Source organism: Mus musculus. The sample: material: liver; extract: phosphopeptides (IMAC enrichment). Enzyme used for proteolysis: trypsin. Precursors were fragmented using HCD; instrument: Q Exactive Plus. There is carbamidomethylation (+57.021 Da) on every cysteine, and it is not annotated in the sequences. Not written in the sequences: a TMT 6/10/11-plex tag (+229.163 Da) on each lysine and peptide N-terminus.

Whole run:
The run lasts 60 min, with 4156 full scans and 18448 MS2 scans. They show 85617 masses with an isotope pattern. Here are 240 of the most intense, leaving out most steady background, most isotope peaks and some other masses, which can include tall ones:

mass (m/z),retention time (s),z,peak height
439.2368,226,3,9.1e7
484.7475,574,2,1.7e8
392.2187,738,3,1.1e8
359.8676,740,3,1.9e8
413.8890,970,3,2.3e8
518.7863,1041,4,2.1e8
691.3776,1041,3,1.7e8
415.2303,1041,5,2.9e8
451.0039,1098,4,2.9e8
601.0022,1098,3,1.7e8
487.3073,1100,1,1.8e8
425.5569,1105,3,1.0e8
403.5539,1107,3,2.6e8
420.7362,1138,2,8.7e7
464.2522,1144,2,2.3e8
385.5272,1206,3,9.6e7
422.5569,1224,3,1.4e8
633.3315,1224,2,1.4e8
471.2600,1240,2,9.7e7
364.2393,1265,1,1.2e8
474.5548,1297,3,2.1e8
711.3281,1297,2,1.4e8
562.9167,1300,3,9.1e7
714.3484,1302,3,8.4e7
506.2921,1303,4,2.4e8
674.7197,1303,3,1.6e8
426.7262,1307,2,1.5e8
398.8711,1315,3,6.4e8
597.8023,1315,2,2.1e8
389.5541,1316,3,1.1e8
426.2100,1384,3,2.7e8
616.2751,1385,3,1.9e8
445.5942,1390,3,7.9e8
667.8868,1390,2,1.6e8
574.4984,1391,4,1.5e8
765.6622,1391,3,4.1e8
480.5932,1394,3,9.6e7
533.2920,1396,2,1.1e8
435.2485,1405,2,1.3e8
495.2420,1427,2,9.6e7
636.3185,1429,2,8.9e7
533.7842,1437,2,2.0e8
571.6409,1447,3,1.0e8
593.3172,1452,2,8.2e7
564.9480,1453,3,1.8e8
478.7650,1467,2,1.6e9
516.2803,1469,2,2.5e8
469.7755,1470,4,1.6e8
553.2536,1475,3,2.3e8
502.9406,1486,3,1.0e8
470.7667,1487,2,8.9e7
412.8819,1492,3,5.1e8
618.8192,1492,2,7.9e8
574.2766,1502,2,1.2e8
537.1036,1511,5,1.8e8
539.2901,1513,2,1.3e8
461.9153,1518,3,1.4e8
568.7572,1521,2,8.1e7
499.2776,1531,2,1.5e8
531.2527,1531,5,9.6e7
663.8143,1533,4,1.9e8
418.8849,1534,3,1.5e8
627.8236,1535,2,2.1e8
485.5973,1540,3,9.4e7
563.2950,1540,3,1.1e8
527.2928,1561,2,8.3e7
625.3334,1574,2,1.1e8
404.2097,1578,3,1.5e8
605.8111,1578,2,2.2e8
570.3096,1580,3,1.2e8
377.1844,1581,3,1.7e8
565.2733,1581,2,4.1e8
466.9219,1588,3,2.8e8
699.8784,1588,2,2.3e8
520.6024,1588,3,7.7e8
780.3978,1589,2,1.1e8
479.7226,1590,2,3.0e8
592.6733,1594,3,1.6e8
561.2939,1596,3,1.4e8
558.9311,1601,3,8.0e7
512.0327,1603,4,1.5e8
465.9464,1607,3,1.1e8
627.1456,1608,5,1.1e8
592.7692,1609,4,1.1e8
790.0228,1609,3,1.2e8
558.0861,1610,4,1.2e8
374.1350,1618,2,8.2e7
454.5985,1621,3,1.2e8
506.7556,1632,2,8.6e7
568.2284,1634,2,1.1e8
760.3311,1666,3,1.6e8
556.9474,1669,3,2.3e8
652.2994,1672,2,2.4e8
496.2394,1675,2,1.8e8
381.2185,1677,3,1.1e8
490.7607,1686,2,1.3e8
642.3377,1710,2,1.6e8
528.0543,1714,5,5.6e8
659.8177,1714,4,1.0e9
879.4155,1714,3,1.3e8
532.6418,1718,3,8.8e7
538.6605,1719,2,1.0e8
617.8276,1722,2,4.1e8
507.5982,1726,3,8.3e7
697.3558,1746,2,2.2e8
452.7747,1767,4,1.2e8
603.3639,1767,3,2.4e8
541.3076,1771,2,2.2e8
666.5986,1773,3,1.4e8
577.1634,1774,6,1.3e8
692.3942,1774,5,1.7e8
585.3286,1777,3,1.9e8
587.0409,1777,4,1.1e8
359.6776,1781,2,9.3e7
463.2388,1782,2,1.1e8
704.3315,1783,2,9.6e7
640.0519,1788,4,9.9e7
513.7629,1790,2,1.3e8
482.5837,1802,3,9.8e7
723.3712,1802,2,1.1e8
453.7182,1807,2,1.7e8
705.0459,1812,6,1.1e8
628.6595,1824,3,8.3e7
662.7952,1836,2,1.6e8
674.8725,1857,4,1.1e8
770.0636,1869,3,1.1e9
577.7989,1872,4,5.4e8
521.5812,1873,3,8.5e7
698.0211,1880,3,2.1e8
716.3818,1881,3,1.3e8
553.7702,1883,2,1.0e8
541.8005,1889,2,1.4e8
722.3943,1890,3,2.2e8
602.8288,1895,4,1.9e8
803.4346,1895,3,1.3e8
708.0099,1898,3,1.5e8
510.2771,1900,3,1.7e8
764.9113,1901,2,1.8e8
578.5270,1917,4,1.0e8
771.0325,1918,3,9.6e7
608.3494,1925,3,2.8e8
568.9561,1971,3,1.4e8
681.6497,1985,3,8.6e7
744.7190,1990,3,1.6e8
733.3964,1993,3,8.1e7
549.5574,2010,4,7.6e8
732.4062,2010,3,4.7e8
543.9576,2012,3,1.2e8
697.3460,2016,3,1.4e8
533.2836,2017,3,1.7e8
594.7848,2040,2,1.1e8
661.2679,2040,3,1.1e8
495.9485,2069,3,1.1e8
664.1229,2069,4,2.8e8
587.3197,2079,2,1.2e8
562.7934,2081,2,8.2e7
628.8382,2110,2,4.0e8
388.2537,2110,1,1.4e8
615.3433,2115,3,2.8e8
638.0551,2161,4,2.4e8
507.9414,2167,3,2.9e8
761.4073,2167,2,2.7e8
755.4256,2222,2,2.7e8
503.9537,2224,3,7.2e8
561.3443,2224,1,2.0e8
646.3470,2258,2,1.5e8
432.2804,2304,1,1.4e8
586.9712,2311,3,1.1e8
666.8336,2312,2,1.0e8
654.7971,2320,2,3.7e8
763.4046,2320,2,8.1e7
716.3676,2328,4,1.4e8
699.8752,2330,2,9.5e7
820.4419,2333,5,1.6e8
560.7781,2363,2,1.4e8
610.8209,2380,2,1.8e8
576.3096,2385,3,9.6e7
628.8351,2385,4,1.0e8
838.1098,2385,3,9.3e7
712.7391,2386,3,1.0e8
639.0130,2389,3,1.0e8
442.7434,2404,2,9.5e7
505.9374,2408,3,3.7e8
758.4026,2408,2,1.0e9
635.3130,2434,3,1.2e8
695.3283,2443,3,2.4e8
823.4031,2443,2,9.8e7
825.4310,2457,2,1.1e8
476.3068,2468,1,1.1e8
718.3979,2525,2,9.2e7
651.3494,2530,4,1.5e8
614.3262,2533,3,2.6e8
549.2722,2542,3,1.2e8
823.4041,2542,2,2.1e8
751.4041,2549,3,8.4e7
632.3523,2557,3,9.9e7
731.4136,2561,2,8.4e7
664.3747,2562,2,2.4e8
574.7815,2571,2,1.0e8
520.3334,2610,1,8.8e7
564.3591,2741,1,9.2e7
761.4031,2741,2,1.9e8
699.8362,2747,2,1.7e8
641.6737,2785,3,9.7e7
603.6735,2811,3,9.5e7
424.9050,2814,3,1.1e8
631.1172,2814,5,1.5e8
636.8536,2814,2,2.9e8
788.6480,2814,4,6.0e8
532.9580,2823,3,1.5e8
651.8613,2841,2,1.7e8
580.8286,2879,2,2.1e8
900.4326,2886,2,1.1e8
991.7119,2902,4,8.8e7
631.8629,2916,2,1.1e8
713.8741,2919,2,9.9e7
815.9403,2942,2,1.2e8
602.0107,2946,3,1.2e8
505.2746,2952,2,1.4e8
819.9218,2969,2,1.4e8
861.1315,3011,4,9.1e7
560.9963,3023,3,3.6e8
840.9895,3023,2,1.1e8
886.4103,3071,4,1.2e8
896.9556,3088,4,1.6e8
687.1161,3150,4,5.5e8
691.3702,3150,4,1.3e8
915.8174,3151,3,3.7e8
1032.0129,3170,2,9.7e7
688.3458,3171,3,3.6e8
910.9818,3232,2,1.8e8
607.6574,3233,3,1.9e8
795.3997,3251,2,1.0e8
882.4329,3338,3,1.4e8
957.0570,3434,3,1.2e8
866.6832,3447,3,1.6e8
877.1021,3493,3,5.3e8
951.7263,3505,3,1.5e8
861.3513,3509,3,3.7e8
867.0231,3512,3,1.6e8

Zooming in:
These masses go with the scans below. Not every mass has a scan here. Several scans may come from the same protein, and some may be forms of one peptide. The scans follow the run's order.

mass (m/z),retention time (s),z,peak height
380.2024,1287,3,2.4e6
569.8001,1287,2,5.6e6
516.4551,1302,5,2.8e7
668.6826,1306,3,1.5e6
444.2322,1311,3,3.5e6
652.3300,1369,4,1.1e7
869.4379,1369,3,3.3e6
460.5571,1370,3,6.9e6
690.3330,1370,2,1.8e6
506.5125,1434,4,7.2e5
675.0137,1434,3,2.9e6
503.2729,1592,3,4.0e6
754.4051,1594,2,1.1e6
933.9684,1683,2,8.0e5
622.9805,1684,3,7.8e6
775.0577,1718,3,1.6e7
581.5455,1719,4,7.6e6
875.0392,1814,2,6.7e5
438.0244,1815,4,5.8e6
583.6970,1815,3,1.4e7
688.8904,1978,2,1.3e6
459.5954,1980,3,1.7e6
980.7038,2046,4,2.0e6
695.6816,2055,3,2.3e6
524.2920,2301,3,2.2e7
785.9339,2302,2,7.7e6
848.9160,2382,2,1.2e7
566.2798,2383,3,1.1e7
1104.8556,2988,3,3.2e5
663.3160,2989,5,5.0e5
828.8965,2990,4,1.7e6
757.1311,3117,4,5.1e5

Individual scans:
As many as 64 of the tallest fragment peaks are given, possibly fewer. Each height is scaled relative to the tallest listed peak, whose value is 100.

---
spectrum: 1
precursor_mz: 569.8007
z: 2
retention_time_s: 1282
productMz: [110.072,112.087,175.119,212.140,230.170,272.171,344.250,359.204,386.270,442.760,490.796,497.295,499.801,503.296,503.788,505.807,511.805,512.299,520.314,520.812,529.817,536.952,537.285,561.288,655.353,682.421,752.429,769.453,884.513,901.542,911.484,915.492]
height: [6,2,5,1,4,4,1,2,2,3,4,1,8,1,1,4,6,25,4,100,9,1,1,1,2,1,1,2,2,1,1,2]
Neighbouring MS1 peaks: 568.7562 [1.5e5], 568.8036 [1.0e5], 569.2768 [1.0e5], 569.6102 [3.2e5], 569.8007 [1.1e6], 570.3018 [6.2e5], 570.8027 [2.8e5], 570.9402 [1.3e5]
Candidate: RLNS(ph)SPR 90%; alternatively RLNSS(ph)PR 5%
Same sequence; the site is what is uncertain.
Protein: Ribosomal protein S6 kinase beta-2 (Rps6kb2, Q9Z1M4)
Assigned peaks (first sequence):
m/z 175.119: y(1)+
m/z 272.171: y(2)+
m/z 359.204: y(3)+
m/z 386.270: b(1)+
m/z 655.353: y(6)-H3PO4+
m/z 682.421: b(4)-H3PO4+
m/z 769.453: b(5)-H3PO4+
m/z 520.812: p-H3PO4++
m/z 561.288: p-NH3++
m/z 112.087: Imm-R-NH3
m/z 230.170: intact tag

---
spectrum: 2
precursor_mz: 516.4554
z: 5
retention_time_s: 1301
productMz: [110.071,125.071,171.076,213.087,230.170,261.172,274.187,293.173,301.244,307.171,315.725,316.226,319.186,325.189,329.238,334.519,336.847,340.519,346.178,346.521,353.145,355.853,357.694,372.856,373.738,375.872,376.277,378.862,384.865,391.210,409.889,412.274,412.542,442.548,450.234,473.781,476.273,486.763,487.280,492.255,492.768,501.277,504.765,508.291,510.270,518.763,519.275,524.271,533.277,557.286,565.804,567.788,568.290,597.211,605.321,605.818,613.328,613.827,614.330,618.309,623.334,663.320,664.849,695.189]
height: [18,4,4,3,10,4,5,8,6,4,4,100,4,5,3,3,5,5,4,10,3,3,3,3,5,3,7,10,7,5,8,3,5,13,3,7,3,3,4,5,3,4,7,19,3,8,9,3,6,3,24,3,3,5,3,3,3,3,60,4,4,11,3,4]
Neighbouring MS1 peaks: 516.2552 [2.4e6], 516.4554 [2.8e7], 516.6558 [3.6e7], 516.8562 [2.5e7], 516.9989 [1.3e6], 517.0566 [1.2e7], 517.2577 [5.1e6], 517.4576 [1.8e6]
Candidate: unidentified

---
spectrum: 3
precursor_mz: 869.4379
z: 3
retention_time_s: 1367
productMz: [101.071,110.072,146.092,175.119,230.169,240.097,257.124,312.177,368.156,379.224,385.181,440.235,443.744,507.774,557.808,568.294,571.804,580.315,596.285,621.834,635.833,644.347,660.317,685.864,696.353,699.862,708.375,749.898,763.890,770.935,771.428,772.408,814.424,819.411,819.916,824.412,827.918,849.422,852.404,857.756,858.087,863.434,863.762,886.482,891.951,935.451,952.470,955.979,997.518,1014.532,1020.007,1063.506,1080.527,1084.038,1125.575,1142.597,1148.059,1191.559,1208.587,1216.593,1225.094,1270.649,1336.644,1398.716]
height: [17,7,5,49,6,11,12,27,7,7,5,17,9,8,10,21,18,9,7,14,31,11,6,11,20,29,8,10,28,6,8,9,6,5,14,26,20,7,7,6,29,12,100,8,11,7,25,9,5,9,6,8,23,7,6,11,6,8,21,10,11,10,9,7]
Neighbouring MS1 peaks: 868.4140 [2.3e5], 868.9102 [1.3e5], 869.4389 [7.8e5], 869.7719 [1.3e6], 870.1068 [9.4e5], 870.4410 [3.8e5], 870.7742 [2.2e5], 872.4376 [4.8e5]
Candidate: LREEEQQQQQQQQQQQHR 99%
Protein: Inner nuclear membrane protein Man1 (Lemd3, Q9WU40)
Assigned peaks:
m/z 175.119: y(1)+
m/z 312.177: y(2)+
m/z 440.235: y(3)+
m/z 568.294: y(4)+
m/z 696.353: y(5)+
m/z 824.412: y(6)+
m/z 952.470: y(7)+
m/z 1080.527: y(8)+
m/z 1208.587: y(9)+
m/z 1336.644: y(10)+
m/z 379.224: b(4)++
m/z 886.482: b(5)+
m/z 443.744: b(5)++
m/z 1014.532: b(6)+
m/z 507.774: b(6)++
m/z 1142.597: b(7)+
m/z 571.804: b(7)++
m/z 1270.649: b(8)+
m/z 635.833: b(8)++
m/z 1398.716: b(9)+
m/z 699.862: b(9)++
m/z 763.890: b(10)++
m/z 827.918: b(11)++
m/z 891.951: b(12)++
m/z 955.979: b(13)++
m/z 1020.007: b(14)++
m/z 1084.038: b(15)++
m/z 1148.059: b(16)++
m/z 1216.593: b(17)++
m/z 935.451: y(7)-NH3+
m/z 1063.506: y(8)-NH3+
m/z 1191.559: y(9)-NH3+
m/z 596.285: y(9)-NH3++
m/z 660.317: y(10)-NH3++
m/z 852.404: y(13)-NH3++
m/z 997.518: b(6)-NH3+
m/z 1125.575: b(7)-NH3+
m/z 819.411: b(11)-NH3++
m/z 863.434: p-H2O+++
m/z 863.762: p-NH3+++
m/z 257.124: QQ internal
m/z 385.181: QQQ internal
m/z 101.071: Imm-Q
m/z 110.072: Imm-H
m/z 230.169: intact tag

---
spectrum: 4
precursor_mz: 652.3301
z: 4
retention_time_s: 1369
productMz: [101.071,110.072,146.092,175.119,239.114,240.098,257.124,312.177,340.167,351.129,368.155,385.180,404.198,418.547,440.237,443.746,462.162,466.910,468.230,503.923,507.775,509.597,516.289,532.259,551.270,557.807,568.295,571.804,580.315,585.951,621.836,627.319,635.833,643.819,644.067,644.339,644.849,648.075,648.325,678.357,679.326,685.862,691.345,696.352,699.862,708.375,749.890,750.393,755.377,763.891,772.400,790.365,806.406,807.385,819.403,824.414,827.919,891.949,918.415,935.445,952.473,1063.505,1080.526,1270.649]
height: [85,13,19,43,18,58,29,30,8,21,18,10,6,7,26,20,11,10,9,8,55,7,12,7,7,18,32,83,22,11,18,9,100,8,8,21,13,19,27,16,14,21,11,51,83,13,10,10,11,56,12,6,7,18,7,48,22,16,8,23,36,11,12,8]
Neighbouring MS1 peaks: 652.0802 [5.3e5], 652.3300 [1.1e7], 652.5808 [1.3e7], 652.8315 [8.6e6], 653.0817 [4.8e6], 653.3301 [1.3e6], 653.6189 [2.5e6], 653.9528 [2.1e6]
The same neutral mass as scan 3, at another charge and at about the same time. Recurring here: scan 3's y(1)+, y(2)+, y(3)+, y(4)+, y(5)+, y(6)+, y(7)+ and y(8)+.
Candidate: LREEEQQQQQQQQQQQHR 99%
Protein: Inner nuclear membrane protein Man1 (Lemd3, Q9WU40)
Assigned peaks:
m/z 175.119: y(1)+
m/z 312.177: y(2)+
m/z 440.237: y(3)+
m/z 568.295: y(4)+
m/z 696.352: y(5)+
m/z 824.414: y(6)+
m/z 952.473: y(7)+
m/z 1080.526: y(8)+
m/z 443.746: b(5)++
m/z 507.775: b(6)++
m/z 571.804: b(7)++
m/z 1270.649: b(8)+
m/z 635.833: b(8)++
m/z 699.862: b(9)++
m/z 763.891: b(10)++
m/z 827.919: b(11)++
m/z 891.949: b(12)++
m/z 551.270: y(4)-NH3+
m/z 679.326: y(5)-NH3+
m/z 340.167: y(5)-NH3++
m/z 807.385: y(6)-NH3+
m/z 404.198: y(6)-NH3++
m/z 935.445: y(7)-NH3+
m/z 468.230: y(7)-NH3++
m/z 1063.505: y(8)-NH3+
m/z 532.259: y(8)-NH3++
m/z 627.319: b(8)-NH3++
m/z 691.345: b(9)-NH3++
m/z 755.377: b(10)-NH3++
m/z 819.403: b(11)-NH3++
m/z 648.075: p-NH3++++
m/z 257.124: QQ internal
m/z 385.180: QQQ internal
m/z 101.071: Imm-Q
m/z 110.072: Imm-H
m/z 648.325: p-NH3++++ 13C

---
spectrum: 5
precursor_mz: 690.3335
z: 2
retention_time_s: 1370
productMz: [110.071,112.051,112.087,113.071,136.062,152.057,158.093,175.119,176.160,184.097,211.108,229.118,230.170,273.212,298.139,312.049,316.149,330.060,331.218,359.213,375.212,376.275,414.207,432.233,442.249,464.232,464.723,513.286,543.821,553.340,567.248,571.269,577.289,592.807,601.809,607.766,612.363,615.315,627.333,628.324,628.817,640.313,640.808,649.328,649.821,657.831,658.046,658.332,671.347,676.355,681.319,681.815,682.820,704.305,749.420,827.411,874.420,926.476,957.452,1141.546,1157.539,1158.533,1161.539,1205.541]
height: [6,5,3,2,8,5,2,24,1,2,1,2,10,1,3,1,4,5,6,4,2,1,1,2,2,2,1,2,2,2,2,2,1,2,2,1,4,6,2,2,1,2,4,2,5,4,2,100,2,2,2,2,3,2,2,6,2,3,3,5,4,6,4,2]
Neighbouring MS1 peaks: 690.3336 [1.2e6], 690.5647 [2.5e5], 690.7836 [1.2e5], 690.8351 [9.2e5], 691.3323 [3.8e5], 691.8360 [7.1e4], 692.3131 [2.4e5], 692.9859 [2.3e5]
Candidate: EM(ox)AVHNYDR 99%
Protein: Microsomal triglyceride transfer protein large subunit (Mttp, O08601)
Assigned peaks:
m/z 175.119: y(1)+
m/z 567.248: y(4)+
m/z 704.305: y(5)+
m/z 874.420: y(7)+
m/z 359.213: b(1)+
m/z 577.289: b(3)+
m/z 676.355: b(4)+
m/z 464.232: b(6)++
m/z 1205.541: b(8)+
m/z 158.093: y(1)-NH3+
m/z 957.452: y(8)-CH4SO+
m/z 442.249: b(2)-CH4SO+
m/z 513.286: b(3)-CH4SO+
m/z 658.332: b(4)-H2O+
m/z 749.420: b(5)-CH4SO+
m/z 1141.546: b(8)-CH4SO+
m/z 331.218: a(1)+
m/z 681.319: p-H2O++
m/z 681.815: p-NH3++
m/z 110.071: Imm-H
m/z 112.087: Imm-R-NH3
m/z 230.170: intact tag

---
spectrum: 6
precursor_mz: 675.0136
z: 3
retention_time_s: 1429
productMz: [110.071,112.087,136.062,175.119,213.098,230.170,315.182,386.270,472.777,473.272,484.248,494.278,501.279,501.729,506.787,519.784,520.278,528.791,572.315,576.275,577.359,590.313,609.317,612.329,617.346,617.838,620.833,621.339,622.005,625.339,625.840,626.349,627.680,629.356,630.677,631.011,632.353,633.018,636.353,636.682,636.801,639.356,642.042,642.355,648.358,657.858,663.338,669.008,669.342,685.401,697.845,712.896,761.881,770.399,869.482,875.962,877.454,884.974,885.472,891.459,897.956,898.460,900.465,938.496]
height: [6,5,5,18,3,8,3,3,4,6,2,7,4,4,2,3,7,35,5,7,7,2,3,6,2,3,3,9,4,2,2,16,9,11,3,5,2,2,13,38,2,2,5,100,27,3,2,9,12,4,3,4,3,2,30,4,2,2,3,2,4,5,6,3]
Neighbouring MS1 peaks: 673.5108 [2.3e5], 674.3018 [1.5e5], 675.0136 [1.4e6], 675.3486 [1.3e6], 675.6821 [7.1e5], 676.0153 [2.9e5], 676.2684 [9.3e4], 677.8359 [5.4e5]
Candidate: RQDTTRS(ph)PSLAPTQR 98%
Protein: Tensin-2 (Tns2, Q8CGB6)
Assigned peaks:
m/z 175.119: y(1)+
m/z 501.279: y(4)+
m/z 572.315: y(5)+
m/z 685.401: y(6)+
m/z 869.482: y(8)+
m/z 697.845: y(12)++
m/z 386.270: b(1)+
m/z 629.356: b(3)+
m/z 315.182: b(3)++
m/z 494.278: b(6)++
m/z 761.881: b(11)++
m/z 484.248: y(4)-NH3+
m/z 938.496: y(9)-H3PO4+
m/z 770.399: y(14)-H3PO4++
m/z 612.329: b(3)-NH3+
m/z 528.791: b(7)-H3PO4++
m/z 620.833: b(9)-H3PO4++
m/z 712.896: b(11)-H3PO4++
m/z 642.355: p-H3PO4+++
m/z 669.008: p-H2O+++
m/z 669.342: p-NH3+++
m/z 112.087: Imm-R-NH3
m/z 230.170: intact tag

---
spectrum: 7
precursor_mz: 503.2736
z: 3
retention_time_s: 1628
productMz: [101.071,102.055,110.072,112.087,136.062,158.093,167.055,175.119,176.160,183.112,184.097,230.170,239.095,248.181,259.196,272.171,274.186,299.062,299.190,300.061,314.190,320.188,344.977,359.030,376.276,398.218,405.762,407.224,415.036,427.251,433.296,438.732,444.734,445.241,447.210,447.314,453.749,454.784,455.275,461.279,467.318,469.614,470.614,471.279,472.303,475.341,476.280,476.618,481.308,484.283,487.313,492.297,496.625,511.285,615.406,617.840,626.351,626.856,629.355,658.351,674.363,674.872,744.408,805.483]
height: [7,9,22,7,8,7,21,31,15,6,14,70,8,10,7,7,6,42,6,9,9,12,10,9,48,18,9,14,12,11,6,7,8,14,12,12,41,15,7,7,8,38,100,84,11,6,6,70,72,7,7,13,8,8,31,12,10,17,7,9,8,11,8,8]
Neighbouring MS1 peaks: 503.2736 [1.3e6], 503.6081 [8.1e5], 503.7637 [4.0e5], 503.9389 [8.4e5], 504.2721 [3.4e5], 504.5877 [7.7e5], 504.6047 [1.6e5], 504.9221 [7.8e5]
Candidate: S(ph)QPRDPAAK 99%
Protein: DNA (cytosine-5)-methyltransferase 1 (Dnmt1, P13864)
Assigned peaks:
m/z 376.276: y(1)+
m/z 447.314: y(2)+
m/z 615.406: y(4)+
m/z 492.297: y(7)++
m/z 447.210: b(5)++
m/z 427.251: b(2)-H3PO4+
m/z 398.218: b(5)-H3PO4++
m/z 470.614: p-H3PO4+++
m/z 101.071: Imm-Q
m/z 112.087: Imm-R-NH3
m/z 230.170: intact tag

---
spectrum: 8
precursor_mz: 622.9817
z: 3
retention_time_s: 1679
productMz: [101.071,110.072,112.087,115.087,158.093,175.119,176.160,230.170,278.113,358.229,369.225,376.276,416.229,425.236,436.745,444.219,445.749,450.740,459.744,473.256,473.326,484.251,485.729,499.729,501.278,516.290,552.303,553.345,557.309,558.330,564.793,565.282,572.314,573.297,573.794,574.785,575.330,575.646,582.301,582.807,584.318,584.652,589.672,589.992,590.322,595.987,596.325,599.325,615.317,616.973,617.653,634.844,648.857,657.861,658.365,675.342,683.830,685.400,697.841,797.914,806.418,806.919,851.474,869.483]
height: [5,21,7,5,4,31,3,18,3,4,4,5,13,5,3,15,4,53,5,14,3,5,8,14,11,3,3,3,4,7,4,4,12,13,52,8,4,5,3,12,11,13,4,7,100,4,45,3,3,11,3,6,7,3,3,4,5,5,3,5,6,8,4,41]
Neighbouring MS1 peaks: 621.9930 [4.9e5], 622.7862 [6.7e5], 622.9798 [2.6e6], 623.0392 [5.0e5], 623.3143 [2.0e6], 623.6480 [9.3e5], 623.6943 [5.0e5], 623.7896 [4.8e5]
Relative to scan 6, the neutral mass is about 156.10 Da lighter. The peaks in common include scan 6's y(1)+, y(4)+, y(5)+, y(6)+, y(8)+ and y(12)++. Moved by the same mass, divided by the ion's charge: that scan's b(3)+ to 473.256 (b(2)+ here), b(6)++ to 416.229 (b(5)++ here), b(11)++ to 683.830 (b(10)++ here).
Candidate: QDTTRS(ph)PSLAPTQR 99%
Protein: Tensin-2 (Tns2, Q8CGB6)
Assigned peaks:
m/z 175.119: y(1)+
m/z 501.278: y(4)+
m/z 572.314: y(5)+
m/z 685.400: y(6)+
m/z 869.483: y(8)+
m/z 697.841: y(12)++
m/z 358.229: b(1)+
m/z 473.256: b(2)+
m/z 416.229: b(5)++
m/z 499.729: b(6)++
m/z 683.830: b(10)++
m/z 158.093: y(1)-NH3+
m/z 484.251: y(4)-NH3+
m/z 851.474: y(8)-H2O+
m/z 648.857: y(12)-H3PO4++
m/z 450.740: b(6)-H3PO4++
m/z 599.325: b(9)-H3PO4++
m/z 634.844: b(10)-H3PO4++
m/z 590.322: p-H3PO4+++
m/z 616.973: p-H2O+++
m/z 101.071: Imm-Q
m/z 112.087: Imm-R-NH3
m/z 230.170: intact tag

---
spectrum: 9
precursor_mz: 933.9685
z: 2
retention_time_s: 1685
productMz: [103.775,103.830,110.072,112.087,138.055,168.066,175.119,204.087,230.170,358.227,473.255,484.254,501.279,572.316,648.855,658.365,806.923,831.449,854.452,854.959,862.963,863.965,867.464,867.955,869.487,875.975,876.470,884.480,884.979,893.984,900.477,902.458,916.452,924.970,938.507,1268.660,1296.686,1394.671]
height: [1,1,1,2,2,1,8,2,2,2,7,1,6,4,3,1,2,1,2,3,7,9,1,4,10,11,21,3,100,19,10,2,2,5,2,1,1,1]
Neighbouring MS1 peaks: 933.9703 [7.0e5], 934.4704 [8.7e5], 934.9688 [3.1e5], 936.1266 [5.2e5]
The same neutral mass as scan 8, in a different charge state and at about the same time. Recurring here: that scan's b(1)+, b(2)+, y(1)+, y(4)+, y(5)+ and y(8)+.
Candidate: QDTTRS(ph)PSLAPTQR 98%
Protein: Tensin-2 (Tns2, Q8CGB6)
Assigned peaks:
m/z 175.119: y(1)+
m/z 501.279: y(4)+
m/z 572.316: y(5)+
m/z 869.487: y(8)+
m/z 1394.671: y(12)+
m/z 358.227: b(1)+
m/z 473.255: b(2)+
m/z 831.449: b(5)+
m/z 484.254: y(4)-NH3+
m/z 938.507: y(9)-H3PO4+
m/z 1296.686: y(12)-H3PO4+
m/z 648.855: y(12)-H3PO4++
m/z 900.477: b(6)-H3PO4+
m/z 1268.660: b(10)-H3PO4+
m/z 884.979: p-H3PO4++
m/z 924.970: p-H2O++
m/z 112.087: Imm-R-NH3
m/z 230.170: intact tag

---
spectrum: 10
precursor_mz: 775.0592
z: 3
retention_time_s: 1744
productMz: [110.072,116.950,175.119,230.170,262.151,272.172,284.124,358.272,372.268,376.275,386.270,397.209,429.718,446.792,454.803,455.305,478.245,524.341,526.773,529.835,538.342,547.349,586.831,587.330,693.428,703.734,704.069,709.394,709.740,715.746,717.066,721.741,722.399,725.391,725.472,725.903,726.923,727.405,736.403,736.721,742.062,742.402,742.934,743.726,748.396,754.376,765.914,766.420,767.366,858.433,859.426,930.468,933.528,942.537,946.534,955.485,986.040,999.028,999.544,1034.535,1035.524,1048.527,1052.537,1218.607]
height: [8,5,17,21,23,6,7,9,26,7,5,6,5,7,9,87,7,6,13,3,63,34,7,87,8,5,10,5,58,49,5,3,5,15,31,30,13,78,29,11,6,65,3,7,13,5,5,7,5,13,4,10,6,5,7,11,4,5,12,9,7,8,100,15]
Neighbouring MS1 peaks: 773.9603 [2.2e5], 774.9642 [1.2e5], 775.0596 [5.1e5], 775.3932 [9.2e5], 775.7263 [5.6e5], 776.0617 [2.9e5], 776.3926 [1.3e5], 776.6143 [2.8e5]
Candidate: RKPS(ph)PS(ph)PPPPTATESR 99%
Protein: SWI/SNF complex subunit SMARCC1 (Smarcc1, P97496)
Assigned peaks:
m/z 175.119: y(1)+
m/z 262.151: y(2)+
m/z 858.433: y(8)+
m/z 429.718: y(8)++
m/z 955.485: y(9)+
m/z 478.245: y(9)++
m/z 1052.537: y(10)+
m/z 526.773: y(10)++
m/z 386.270: b(1)+
m/z 372.268: b(2)++
m/z 1034.535: y(10)-H2O+
m/z 1218.607: y(12)-H3PO4+
m/z 455.305: b(4)-H3PO4++
m/z 587.330: b(6)-H3PO4++
m/z 742.402: p-H3PO4+++
m/z 230.170: intact tag

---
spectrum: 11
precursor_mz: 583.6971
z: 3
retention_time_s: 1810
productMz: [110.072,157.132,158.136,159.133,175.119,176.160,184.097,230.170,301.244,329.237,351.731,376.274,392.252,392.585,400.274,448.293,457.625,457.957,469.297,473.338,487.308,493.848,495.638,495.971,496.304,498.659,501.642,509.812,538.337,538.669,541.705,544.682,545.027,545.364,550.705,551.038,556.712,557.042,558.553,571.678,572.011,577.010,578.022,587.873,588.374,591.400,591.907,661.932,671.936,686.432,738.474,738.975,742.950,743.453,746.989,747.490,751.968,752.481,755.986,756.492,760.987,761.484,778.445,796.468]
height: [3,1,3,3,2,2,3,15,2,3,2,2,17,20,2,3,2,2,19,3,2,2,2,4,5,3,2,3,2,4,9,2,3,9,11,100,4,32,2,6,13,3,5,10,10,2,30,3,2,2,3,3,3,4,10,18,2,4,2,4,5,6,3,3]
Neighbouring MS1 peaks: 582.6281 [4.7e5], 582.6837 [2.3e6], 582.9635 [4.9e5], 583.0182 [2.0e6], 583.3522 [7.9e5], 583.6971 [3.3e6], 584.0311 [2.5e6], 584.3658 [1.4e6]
Candidate: VAS(ph)PVKRPK 99%
Protein: DNA (cytosine-5)-methyltransferase 1 (Dnmt1, P13864)
Assigned peaks:
m/z 376.274: y(1)+
m/z 493.848: y(4)++
m/z 591.907: y(6)++
m/z 329.237: b(1)+
m/z 400.274: b(2)+
m/z 661.932: y(8)-H3PO4++
m/z 469.297: b(3)-H3PO4+
m/z 301.244: a(1)+
m/z 551.038: p-H3PO4+++
m/z 578.022: p-NH3+++
m/z 230.170: intact tag

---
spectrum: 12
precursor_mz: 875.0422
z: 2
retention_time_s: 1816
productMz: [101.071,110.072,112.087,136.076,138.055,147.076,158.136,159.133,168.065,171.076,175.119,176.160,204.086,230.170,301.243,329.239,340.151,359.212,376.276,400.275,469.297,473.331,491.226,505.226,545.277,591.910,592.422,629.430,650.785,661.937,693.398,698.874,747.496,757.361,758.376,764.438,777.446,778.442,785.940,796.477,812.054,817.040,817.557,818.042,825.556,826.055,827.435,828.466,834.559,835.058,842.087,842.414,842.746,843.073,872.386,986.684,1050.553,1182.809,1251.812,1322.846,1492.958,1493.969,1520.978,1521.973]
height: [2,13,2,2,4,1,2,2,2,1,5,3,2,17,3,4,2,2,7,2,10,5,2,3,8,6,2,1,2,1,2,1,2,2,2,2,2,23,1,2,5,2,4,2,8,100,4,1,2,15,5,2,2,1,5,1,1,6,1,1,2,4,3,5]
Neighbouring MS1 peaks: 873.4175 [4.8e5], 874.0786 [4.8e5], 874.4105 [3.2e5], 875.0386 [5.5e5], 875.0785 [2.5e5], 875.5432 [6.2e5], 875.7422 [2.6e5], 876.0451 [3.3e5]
The same neutral mass as scan 11, in a different charge state and at about the same time. Recurring here: that scan's b(1)+, b(2)+, y(1)+ and y(6)++.
Candidate: VAS(ph)PVKRPK 99%
Protein: DNA (cytosine-5)-methyltransferase 1 (Dnmt1, P13864)
Assigned peaks:
m/z 376.276: y(1)+
m/z 473.331: y(2)+
m/z 629.430: y(3)+
m/z 986.684: y(4)+
m/z 1182.809: y(6)+
m/z 591.910: y(6)++
m/z 329.239: b(1)+
m/z 400.275: b(2)+
m/z 661.937: y(8)-H3PO4++
m/z 469.297: b(3)-H3PO4+
m/z 301.243: a(1)+
m/z 826.055: p-H3PO4++
m/z 112.087: Imm-R-NH3
m/z 230.170: intact tag

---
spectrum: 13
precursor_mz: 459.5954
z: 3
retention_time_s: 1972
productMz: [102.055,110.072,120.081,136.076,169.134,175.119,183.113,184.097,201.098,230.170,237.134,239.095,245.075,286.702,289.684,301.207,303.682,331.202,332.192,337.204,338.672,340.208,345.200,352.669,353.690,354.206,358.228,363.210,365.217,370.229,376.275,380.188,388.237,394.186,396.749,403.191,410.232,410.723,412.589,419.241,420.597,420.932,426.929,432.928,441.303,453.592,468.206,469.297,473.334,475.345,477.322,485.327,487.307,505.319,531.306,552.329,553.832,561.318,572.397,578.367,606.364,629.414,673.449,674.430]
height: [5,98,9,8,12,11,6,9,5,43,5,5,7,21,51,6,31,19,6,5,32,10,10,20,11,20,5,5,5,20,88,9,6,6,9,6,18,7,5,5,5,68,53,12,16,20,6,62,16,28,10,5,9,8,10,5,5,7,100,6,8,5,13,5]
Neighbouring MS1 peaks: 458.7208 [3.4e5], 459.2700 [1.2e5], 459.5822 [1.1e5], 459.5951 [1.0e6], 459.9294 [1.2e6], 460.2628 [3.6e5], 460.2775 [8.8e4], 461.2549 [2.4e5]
Candidate: AS(ph)VHTPVK 99%
Protein: Arf-GAP with coiled-coil, ANK repeat and PH domain-containing protein 2 (Acap2, Q6ZQK5)
Assigned peaks:
m/z 376.275: y(1)+
m/z 475.345: y(2)+
m/z 572.397: y(3)+
m/z 286.702: y(3)++
m/z 673.449: y(4)+
m/z 301.207: b(1)+
m/z 468.206: b(2)+
m/z 352.669: b(4)++
m/z 403.191: b(5)++
m/z 396.749: y(5)-H2O++
m/z 370.229: b(2)-H3PO4+
m/z 469.297: b(3)-H3PO4+
m/z 303.682: b(4)-H3PO4++
m/z 354.206: b(5)-H3PO4++
m/z 394.186: b(5)-H2O++
m/z 453.592: p-H2O+++
m/z 237.134: VH internal
m/z 110.072: Imm-H
m/z 230.170: intact tag

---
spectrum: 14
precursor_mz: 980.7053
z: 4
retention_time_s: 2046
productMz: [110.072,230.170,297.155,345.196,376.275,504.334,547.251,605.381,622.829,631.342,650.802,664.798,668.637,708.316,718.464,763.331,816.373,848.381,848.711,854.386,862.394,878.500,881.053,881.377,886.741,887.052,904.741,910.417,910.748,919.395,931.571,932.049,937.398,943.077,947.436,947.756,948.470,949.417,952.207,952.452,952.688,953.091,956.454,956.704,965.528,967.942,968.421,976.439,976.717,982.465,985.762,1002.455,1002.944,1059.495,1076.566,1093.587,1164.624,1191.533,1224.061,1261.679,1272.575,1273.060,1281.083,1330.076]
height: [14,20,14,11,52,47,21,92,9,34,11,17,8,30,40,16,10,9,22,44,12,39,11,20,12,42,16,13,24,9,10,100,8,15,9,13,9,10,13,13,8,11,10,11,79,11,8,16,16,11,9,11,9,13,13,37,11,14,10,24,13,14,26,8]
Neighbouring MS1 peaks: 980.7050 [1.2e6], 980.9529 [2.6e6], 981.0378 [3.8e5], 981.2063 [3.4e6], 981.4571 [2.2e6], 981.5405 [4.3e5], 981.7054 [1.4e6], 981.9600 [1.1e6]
Candidate: DSDSEVSQNHSPHRES(ph)LSENNPAQSCLTQK 70%; alternatively DSDSEVSQNHS(ph)PHRESLSENNPAQSCLTQK 15%; alternatively DSDSEVSQNHSPHRESLS(ph)ENNPAQSCLTQK 15%
Same sequence; the site is what is uncertain.
Protein: Tyrosine-protein phosphatase non-receptor type 3 (Ptpn3, A2ALK8)
Assigned peaks (first sequence):
m/z 376.275: y(1)+
m/z 504.334: y(2)+
m/z 605.381: y(3)+
m/z 718.464: y(4)+
m/z 878.500: y(5)+
m/z 965.528: y(6)+
m/z 1093.587: y(7)+
m/z 1164.624: y(8)+
m/z 1261.679: y(9)+
m/z 631.342: y(9)++
m/z 345.196: b(1)+
m/z 547.251: b(3)+
m/z 763.331: b(5)+
m/z 862.394: b(6)+
m/z 1191.533: b(9)+
m/z 664.798: b(10)++
m/z 708.316: b(11)++
m/z 967.942: b(15)++
m/z 1330.076: b(21)++
m/z 887.052: b(21)+++
m/z 919.395: b(22)+++
m/z 943.077: b(23)+++
m/z 985.762: b(24)+++
m/z 1076.566: y(7)-NH3+
m/z 622.829: y(9)-NH3++
m/z 816.373: b(13)-H2O++
m/z 1002.455: b(16)-H3PO4++
m/z 1224.061: b(20)-H3PO4++
m/z 1281.083: b(21)-H3PO4++
m/z 976.439: p-NH3++++
m/z 297.155: PAQ internal
m/z 110.072: Imm-H
m/z 230.170: intact tag

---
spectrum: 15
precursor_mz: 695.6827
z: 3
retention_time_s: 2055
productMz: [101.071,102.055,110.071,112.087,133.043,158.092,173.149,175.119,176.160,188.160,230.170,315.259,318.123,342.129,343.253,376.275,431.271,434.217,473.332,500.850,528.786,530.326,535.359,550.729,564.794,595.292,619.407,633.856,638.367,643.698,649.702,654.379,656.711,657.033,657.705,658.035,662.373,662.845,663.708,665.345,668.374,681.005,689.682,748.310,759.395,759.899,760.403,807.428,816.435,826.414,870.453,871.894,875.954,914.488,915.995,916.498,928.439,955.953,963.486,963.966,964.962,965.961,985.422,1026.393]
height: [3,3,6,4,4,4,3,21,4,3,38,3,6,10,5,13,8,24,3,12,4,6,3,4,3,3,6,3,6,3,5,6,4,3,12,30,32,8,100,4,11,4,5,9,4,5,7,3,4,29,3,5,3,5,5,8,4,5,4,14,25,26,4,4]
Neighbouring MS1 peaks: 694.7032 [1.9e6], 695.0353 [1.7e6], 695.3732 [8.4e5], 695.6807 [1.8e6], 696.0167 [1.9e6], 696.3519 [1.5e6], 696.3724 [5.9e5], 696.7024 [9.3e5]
Candidate: LTEKESECTDVCR 99%
Protein: Solute carrier organic anion transporter family member 1A1 (Slco1a1, Q9QXZ6)
Assigned peaks:
m/z 175.119: y(1)+
m/z 434.217: y(3)+
m/z 1026.393: y(8)+
m/z 871.894: y(12)++
m/z 343.253: b(1)+
m/z 530.326: b(5)++
m/z 638.367: b(7)++
m/z 826.414: b(10)++
m/z 875.954: b(11)++
m/z 955.953: b(12)++
m/z 158.092: y(1)-NH3+
m/z 318.123: y(2)-NH3+
m/z 759.899: b(9)-H2O++
m/z 315.259: a(1)+
m/z 689.682: p-H2O+++
m/z 102.055: Imm-E
m/z 112.087: Imm-R-NH3
m/z 133.043: Imm-C(cam)
m/z 230.170: intact tag
m/z 760.403: b(9)-H2O++ 13C

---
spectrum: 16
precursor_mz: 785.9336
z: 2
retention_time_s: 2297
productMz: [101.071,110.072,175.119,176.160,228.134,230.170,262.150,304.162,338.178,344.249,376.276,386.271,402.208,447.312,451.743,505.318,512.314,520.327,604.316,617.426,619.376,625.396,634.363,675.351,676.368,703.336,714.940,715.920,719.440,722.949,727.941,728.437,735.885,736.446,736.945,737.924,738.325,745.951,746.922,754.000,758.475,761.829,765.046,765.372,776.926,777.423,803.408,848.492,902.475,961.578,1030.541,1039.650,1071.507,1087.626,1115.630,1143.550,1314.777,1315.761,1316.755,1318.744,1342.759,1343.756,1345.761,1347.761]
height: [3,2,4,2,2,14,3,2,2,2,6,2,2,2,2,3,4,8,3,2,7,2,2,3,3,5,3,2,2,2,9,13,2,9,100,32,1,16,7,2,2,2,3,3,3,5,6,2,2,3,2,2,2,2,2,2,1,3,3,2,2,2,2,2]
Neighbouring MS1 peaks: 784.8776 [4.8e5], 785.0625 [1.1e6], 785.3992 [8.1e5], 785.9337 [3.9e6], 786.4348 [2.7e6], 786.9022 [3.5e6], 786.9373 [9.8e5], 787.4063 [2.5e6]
Candidate: RGS(ph)LTLEEK 99%
Protein: SCY1-like protein 2 (Scyl2, Q8CFE4)
Assigned peaks:
m/z 376.276: y(1)+
m/z 505.318: y(2)+
m/z 634.363: y(3)+
m/z 848.492: y(5)+
m/z 961.578: y(6)+
m/z 386.271: b(1)+
m/z 1087.626: y(8)-H3PO4+
m/z 512.314: b(3)-H3PO4+
m/z 625.396: b(4)-H3PO4+
m/z 736.945: p-H3PO4++
m/z 776.926: p-H2O++
m/z 777.423: p-NH3++
m/z 230.170: intact tag

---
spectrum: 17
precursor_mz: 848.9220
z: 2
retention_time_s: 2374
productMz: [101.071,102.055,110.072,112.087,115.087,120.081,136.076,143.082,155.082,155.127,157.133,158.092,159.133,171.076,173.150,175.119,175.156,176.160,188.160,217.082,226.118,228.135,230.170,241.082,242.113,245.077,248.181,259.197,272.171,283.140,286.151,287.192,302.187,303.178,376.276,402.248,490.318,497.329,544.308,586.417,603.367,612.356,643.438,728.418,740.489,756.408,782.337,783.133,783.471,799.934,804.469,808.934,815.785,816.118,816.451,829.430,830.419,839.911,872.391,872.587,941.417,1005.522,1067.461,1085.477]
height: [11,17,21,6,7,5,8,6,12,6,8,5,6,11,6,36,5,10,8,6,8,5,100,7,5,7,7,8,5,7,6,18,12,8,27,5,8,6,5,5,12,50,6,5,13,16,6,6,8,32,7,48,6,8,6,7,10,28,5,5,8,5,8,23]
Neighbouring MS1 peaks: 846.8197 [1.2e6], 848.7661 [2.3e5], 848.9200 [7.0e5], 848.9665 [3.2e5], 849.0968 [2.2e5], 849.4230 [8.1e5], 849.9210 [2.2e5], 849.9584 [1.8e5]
Candidate: GPLDGSPY(ph)AQVQR 90%
Protein: Tensin-2 (Tns2, Q8CGB6)
Assigned peaks:
m/z 175.119: y(1)+
m/z 303.178: y(2)+
m/z 402.248: y(3)+
m/z 941.417: y(7)+
m/z 1085.477: y(9)+
m/z 287.192: b(1)+
m/z 497.329: b(3)+
m/z 612.356: b(4)+
m/z 756.408: b(6)+
m/z 158.092: y(1)-NH3+
m/z 286.151: y(2)-NH3+
m/z 1067.461: y(9)-H2O+
m/z 259.197: a(1)+
m/z 728.418: a(6)+
m/z 799.934: p-H3PO4++
m/z 839.911: p-H2O++
m/z 242.113: GSP internal
m/z 101.071: Imm-Q
m/z 112.087: Imm-R-NH3
m/z 136.076: Imm-Y
m/z 230.170: intact tag

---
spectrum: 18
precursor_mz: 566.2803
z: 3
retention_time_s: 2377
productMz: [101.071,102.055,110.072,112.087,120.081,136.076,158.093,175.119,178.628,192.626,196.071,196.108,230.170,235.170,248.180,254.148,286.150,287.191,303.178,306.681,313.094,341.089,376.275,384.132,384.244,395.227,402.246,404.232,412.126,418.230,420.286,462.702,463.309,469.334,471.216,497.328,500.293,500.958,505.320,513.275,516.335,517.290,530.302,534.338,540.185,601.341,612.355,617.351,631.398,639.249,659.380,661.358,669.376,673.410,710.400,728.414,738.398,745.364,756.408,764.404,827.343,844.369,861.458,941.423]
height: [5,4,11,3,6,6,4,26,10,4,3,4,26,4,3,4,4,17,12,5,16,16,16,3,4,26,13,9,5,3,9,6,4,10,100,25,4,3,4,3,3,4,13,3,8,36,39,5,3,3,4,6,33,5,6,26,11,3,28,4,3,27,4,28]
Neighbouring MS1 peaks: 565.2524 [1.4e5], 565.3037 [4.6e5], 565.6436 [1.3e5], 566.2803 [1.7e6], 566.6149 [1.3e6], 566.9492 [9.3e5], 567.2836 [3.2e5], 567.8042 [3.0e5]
Same neutral mass as scan 17, in a different charge state and at about the same time. Recurring here: scan 17's b(1)+, b(3)+, b(4)+, b(6)+, y(1)+, y(2)+, y(3)+ and y(7)+.
Candidate: GPLDGSPY(ph)AQVQR 85%; alternatively GPLDGS(ph)PYAQVQR 15%
Same sequence; the site is what is uncertain.
Protein: Tensin-2 (Tns2, Q8CGB6)
Assigned peaks (first sequence):
m/z 175.119: y(1)+
m/z 303.178: y(2)+
m/z 402.246: y(3)+
m/z 530.302: y(4)+
m/z 601.341: y(5)+
m/z 844.369: y(6)+
m/z 941.423: y(7)+
m/z 471.216: y(7)++
m/z 287.191: b(1)+
m/z 384.244: b(2)+
m/z 497.328: b(3)+
m/z 612.355: b(4)+
m/z 669.376: b(5)+
m/z 756.408: b(6)+
m/z 158.093: y(1)-NH3+
m/z 286.150: y(2)-NH3+
m/z 513.275: y(4)-NH3+
m/z 827.343: y(6)-NH3+
m/z 462.702: y(7)-NH3++
m/z 738.398: b(6)-H2O+
m/z 469.334: a(3)+
m/z 728.414: a(6)+
m/z 313.094: PY(ph)-CO internal
m/z 341.089: PY(ph) internal
m/z 412.126: PY(ph)A internal
m/z 540.185: PY(ph)AQ internal
m/z 639.249: PY(ph)AQV internal
m/z 101.071: Imm-Q
m/z 112.087: Imm-R-NH3
m/z 136.076: Imm-Y
m/z 230.170: intact tag

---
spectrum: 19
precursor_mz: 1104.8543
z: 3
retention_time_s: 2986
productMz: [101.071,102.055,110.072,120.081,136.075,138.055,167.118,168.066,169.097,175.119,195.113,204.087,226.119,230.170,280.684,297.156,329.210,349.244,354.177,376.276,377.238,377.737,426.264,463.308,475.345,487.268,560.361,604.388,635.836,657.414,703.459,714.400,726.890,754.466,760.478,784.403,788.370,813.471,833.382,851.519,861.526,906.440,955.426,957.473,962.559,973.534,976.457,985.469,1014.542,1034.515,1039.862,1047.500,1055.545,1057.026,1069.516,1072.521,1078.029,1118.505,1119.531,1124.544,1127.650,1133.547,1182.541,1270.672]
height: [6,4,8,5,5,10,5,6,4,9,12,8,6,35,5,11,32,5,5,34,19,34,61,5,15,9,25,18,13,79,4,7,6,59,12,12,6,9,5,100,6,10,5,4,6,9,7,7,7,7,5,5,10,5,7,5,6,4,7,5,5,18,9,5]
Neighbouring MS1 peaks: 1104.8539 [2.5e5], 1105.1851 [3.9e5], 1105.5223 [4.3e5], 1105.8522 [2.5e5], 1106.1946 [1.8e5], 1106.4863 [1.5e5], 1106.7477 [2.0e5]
Candidate: FPVREDLS(ph)DVT(ph)DEDTGPAQPPPPSK 95%
Protein: Rab-like protein 6 (Rabl6, Q5U3K5)
Assigned peaks:
m/z 376.276: y(1)+
m/z 463.308: y(2)+
m/z 560.361: y(3)+
m/z 280.684: y(3)++
m/z 657.414: y(4)+
m/z 329.210: y(4)++
m/z 754.466: y(5)+
m/z 377.737: y(5)++
m/z 851.519: y(6)+
m/z 426.264: y(6)++
m/z 377.238: b(1)+
m/z 973.534: b(6)+
m/z 487.268: b(6)++
m/z 962.559: y(7)-NH3+
m/z 1270.672: b(9)-H3PO4+
m/z 635.836: b(9)-H3PO4++
m/z 955.426: b(14)-H3PO4++
m/z 1118.505: b(18)-H3PO4++
m/z 1182.541: b(19)-H3PO4++
m/z 349.244: a(1)+
m/z 167.118: PP-CO internal
m/z 169.097: PA internal
m/z 195.113: PP internal
m/z 226.119: QP internal
m/z 297.156: PAQ internal
m/z 354.177: GPAQ internal
m/z 101.071: Imm-Q
m/z 102.055: Imm-E
m/z 120.081: Imm-F
m/z 230.170: intact tag

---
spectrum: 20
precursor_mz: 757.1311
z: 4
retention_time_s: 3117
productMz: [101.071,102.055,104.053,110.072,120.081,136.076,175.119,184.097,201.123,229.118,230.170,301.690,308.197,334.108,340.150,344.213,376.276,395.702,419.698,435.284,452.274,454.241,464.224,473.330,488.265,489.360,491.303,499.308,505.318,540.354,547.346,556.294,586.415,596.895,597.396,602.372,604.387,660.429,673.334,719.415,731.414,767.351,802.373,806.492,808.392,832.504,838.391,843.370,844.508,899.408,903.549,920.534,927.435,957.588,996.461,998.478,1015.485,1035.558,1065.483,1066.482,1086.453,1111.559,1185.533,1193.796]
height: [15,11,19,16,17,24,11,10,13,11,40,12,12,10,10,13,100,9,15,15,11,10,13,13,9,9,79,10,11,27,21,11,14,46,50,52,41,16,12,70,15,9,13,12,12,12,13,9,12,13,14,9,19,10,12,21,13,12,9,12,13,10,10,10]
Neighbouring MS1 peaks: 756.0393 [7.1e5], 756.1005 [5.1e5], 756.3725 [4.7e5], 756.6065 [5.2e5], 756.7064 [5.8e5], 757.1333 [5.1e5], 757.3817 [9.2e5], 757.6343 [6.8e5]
Candidate: NPDGDDDQVIQVTITAVNVENAGQQR 90%
Protein: Microsomal triglyceride transfer protein large subunit (Mttp, O08601)
Assigned peaks:
m/z 175.119: y(1)+
m/z 488.265: y(4)+
m/z 673.334: y(6)+
m/z 802.373: y(7)+
m/z 1015.485: y(9)+
m/z 344.213: b(1)+
m/z 556.294: b(3)+
m/z 843.370: b(6)+
m/z 1086.453: b(8)+
m/z 1185.533: b(9)+
m/z 998.478: y(9)-NH3+
m/z 101.071: Imm-Q
m/z 102.055: Imm-E
m/z 230.170: intact tag

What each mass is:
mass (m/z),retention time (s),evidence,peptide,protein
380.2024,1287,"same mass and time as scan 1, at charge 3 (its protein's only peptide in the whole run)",RLNS(ph)SPR (site uncertain),Rps6kb2 (rests on one peptide)
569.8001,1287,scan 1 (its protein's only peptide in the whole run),RLNS(ph)SPR (site uncertain),Rps6kb2 (rests on one peptide)
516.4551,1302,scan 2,unassigned,-
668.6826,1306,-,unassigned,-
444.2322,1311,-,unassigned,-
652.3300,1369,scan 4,LREEEQQQQQQQQQQQHR,Lemd3
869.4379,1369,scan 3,LREEEQQQQQQQQQQQHR,Lemd3
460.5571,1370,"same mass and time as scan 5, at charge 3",EM(ox)AVHNYDR,Mttp
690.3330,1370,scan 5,EM(ox)AVHNYDR,Mttp
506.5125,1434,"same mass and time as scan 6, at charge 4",RQDTTRS(ph)PSLAPTQR,Tns2
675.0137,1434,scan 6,RQDTTRS(ph)PSLAPTQR,Tns2
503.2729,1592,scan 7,S(ph)QPRDPAAK,Dnmt1
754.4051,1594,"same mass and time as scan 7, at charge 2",S(ph)QPRDPAAK,Dnmt1
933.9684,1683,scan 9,QDTTRS(ph)PSLAPTQR,Tns2
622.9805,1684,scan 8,QDTTRS(ph)PSLAPTQR,Tns2
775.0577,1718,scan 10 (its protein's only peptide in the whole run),RKPS(ph)PS(ph)PPPPTATESR,Smarcc1 (rests on one peptide)
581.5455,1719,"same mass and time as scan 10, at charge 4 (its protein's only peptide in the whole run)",RKPS(ph)PS(ph)PPPPTATESR,Smarcc1 (rests on one peptide)
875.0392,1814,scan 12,VAS(ph)PVKRPK,Dnmt1
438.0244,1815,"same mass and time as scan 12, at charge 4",VAS(ph)PVKRPK,Dnmt1
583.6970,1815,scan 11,VAS(ph)PVKRPK,Dnmt1
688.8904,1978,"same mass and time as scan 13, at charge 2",AS(ph)VHTPVK,Acap2
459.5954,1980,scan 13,AS(ph)VHTPVK,Acap2
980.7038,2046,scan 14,DSDSEVSQNHSPHRES(ph)LSENNPAQSCLTQK (site uncertain),Ptpn3
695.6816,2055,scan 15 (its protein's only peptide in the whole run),LTEKESECTDVCR,Slco1a1 (rests on one peptide)
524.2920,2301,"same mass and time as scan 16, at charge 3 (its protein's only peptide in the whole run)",RGS(ph)LTLEEK,Scyl2 (rests on one peptide)
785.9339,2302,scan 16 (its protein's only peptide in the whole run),RGS(ph)LTLEEK,Scyl2 (rests on one peptide)
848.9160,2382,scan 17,GPLDGSPY(ph)AQVQR,Tns2
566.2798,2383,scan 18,GPLDGSPY(ph)AQVQR (site uncertain),Tns2
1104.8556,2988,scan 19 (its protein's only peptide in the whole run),FPVREDLS(ph)DVT(ph)DEDTGPAQPPPPSK,Rabl6 (rests on one peptide)
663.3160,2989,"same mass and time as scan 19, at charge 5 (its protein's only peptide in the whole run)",FPVREDLS(ph)DVT(ph)DEDTGPAQPPPPSK,Rabl6 (rests on one peptide)
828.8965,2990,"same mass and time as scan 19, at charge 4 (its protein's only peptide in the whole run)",FPVREDLS(ph)DVT(ph)DEDTGPAQPPPPSK,Rabl6 (rests on one peptide)
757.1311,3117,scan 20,NPDGDDDQVIQVTITAVNVENAGQQR,Mttp

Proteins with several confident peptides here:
- Scans 5 and 20: 2 peptides of Microsomal triglyceride transfer protein large subunit (Mttp, O08601). These scans cover residues 71-96 and 598-606 of its 894 residues.
- Scans 6, 8, 9, 17 and 18: 3 peptides of Tensin-2 (Tns2, Q8CGB6). These scans cover residues 476-488 and 925-939 of its 1400 residues.
- Scans 7, 11 and 12: 2 peptides of DNA (cytosine-5)-methyltransferase 1 (Dnmt1, P13864). These scans cover residues 285-293 and 956-964 of its 1620 residues.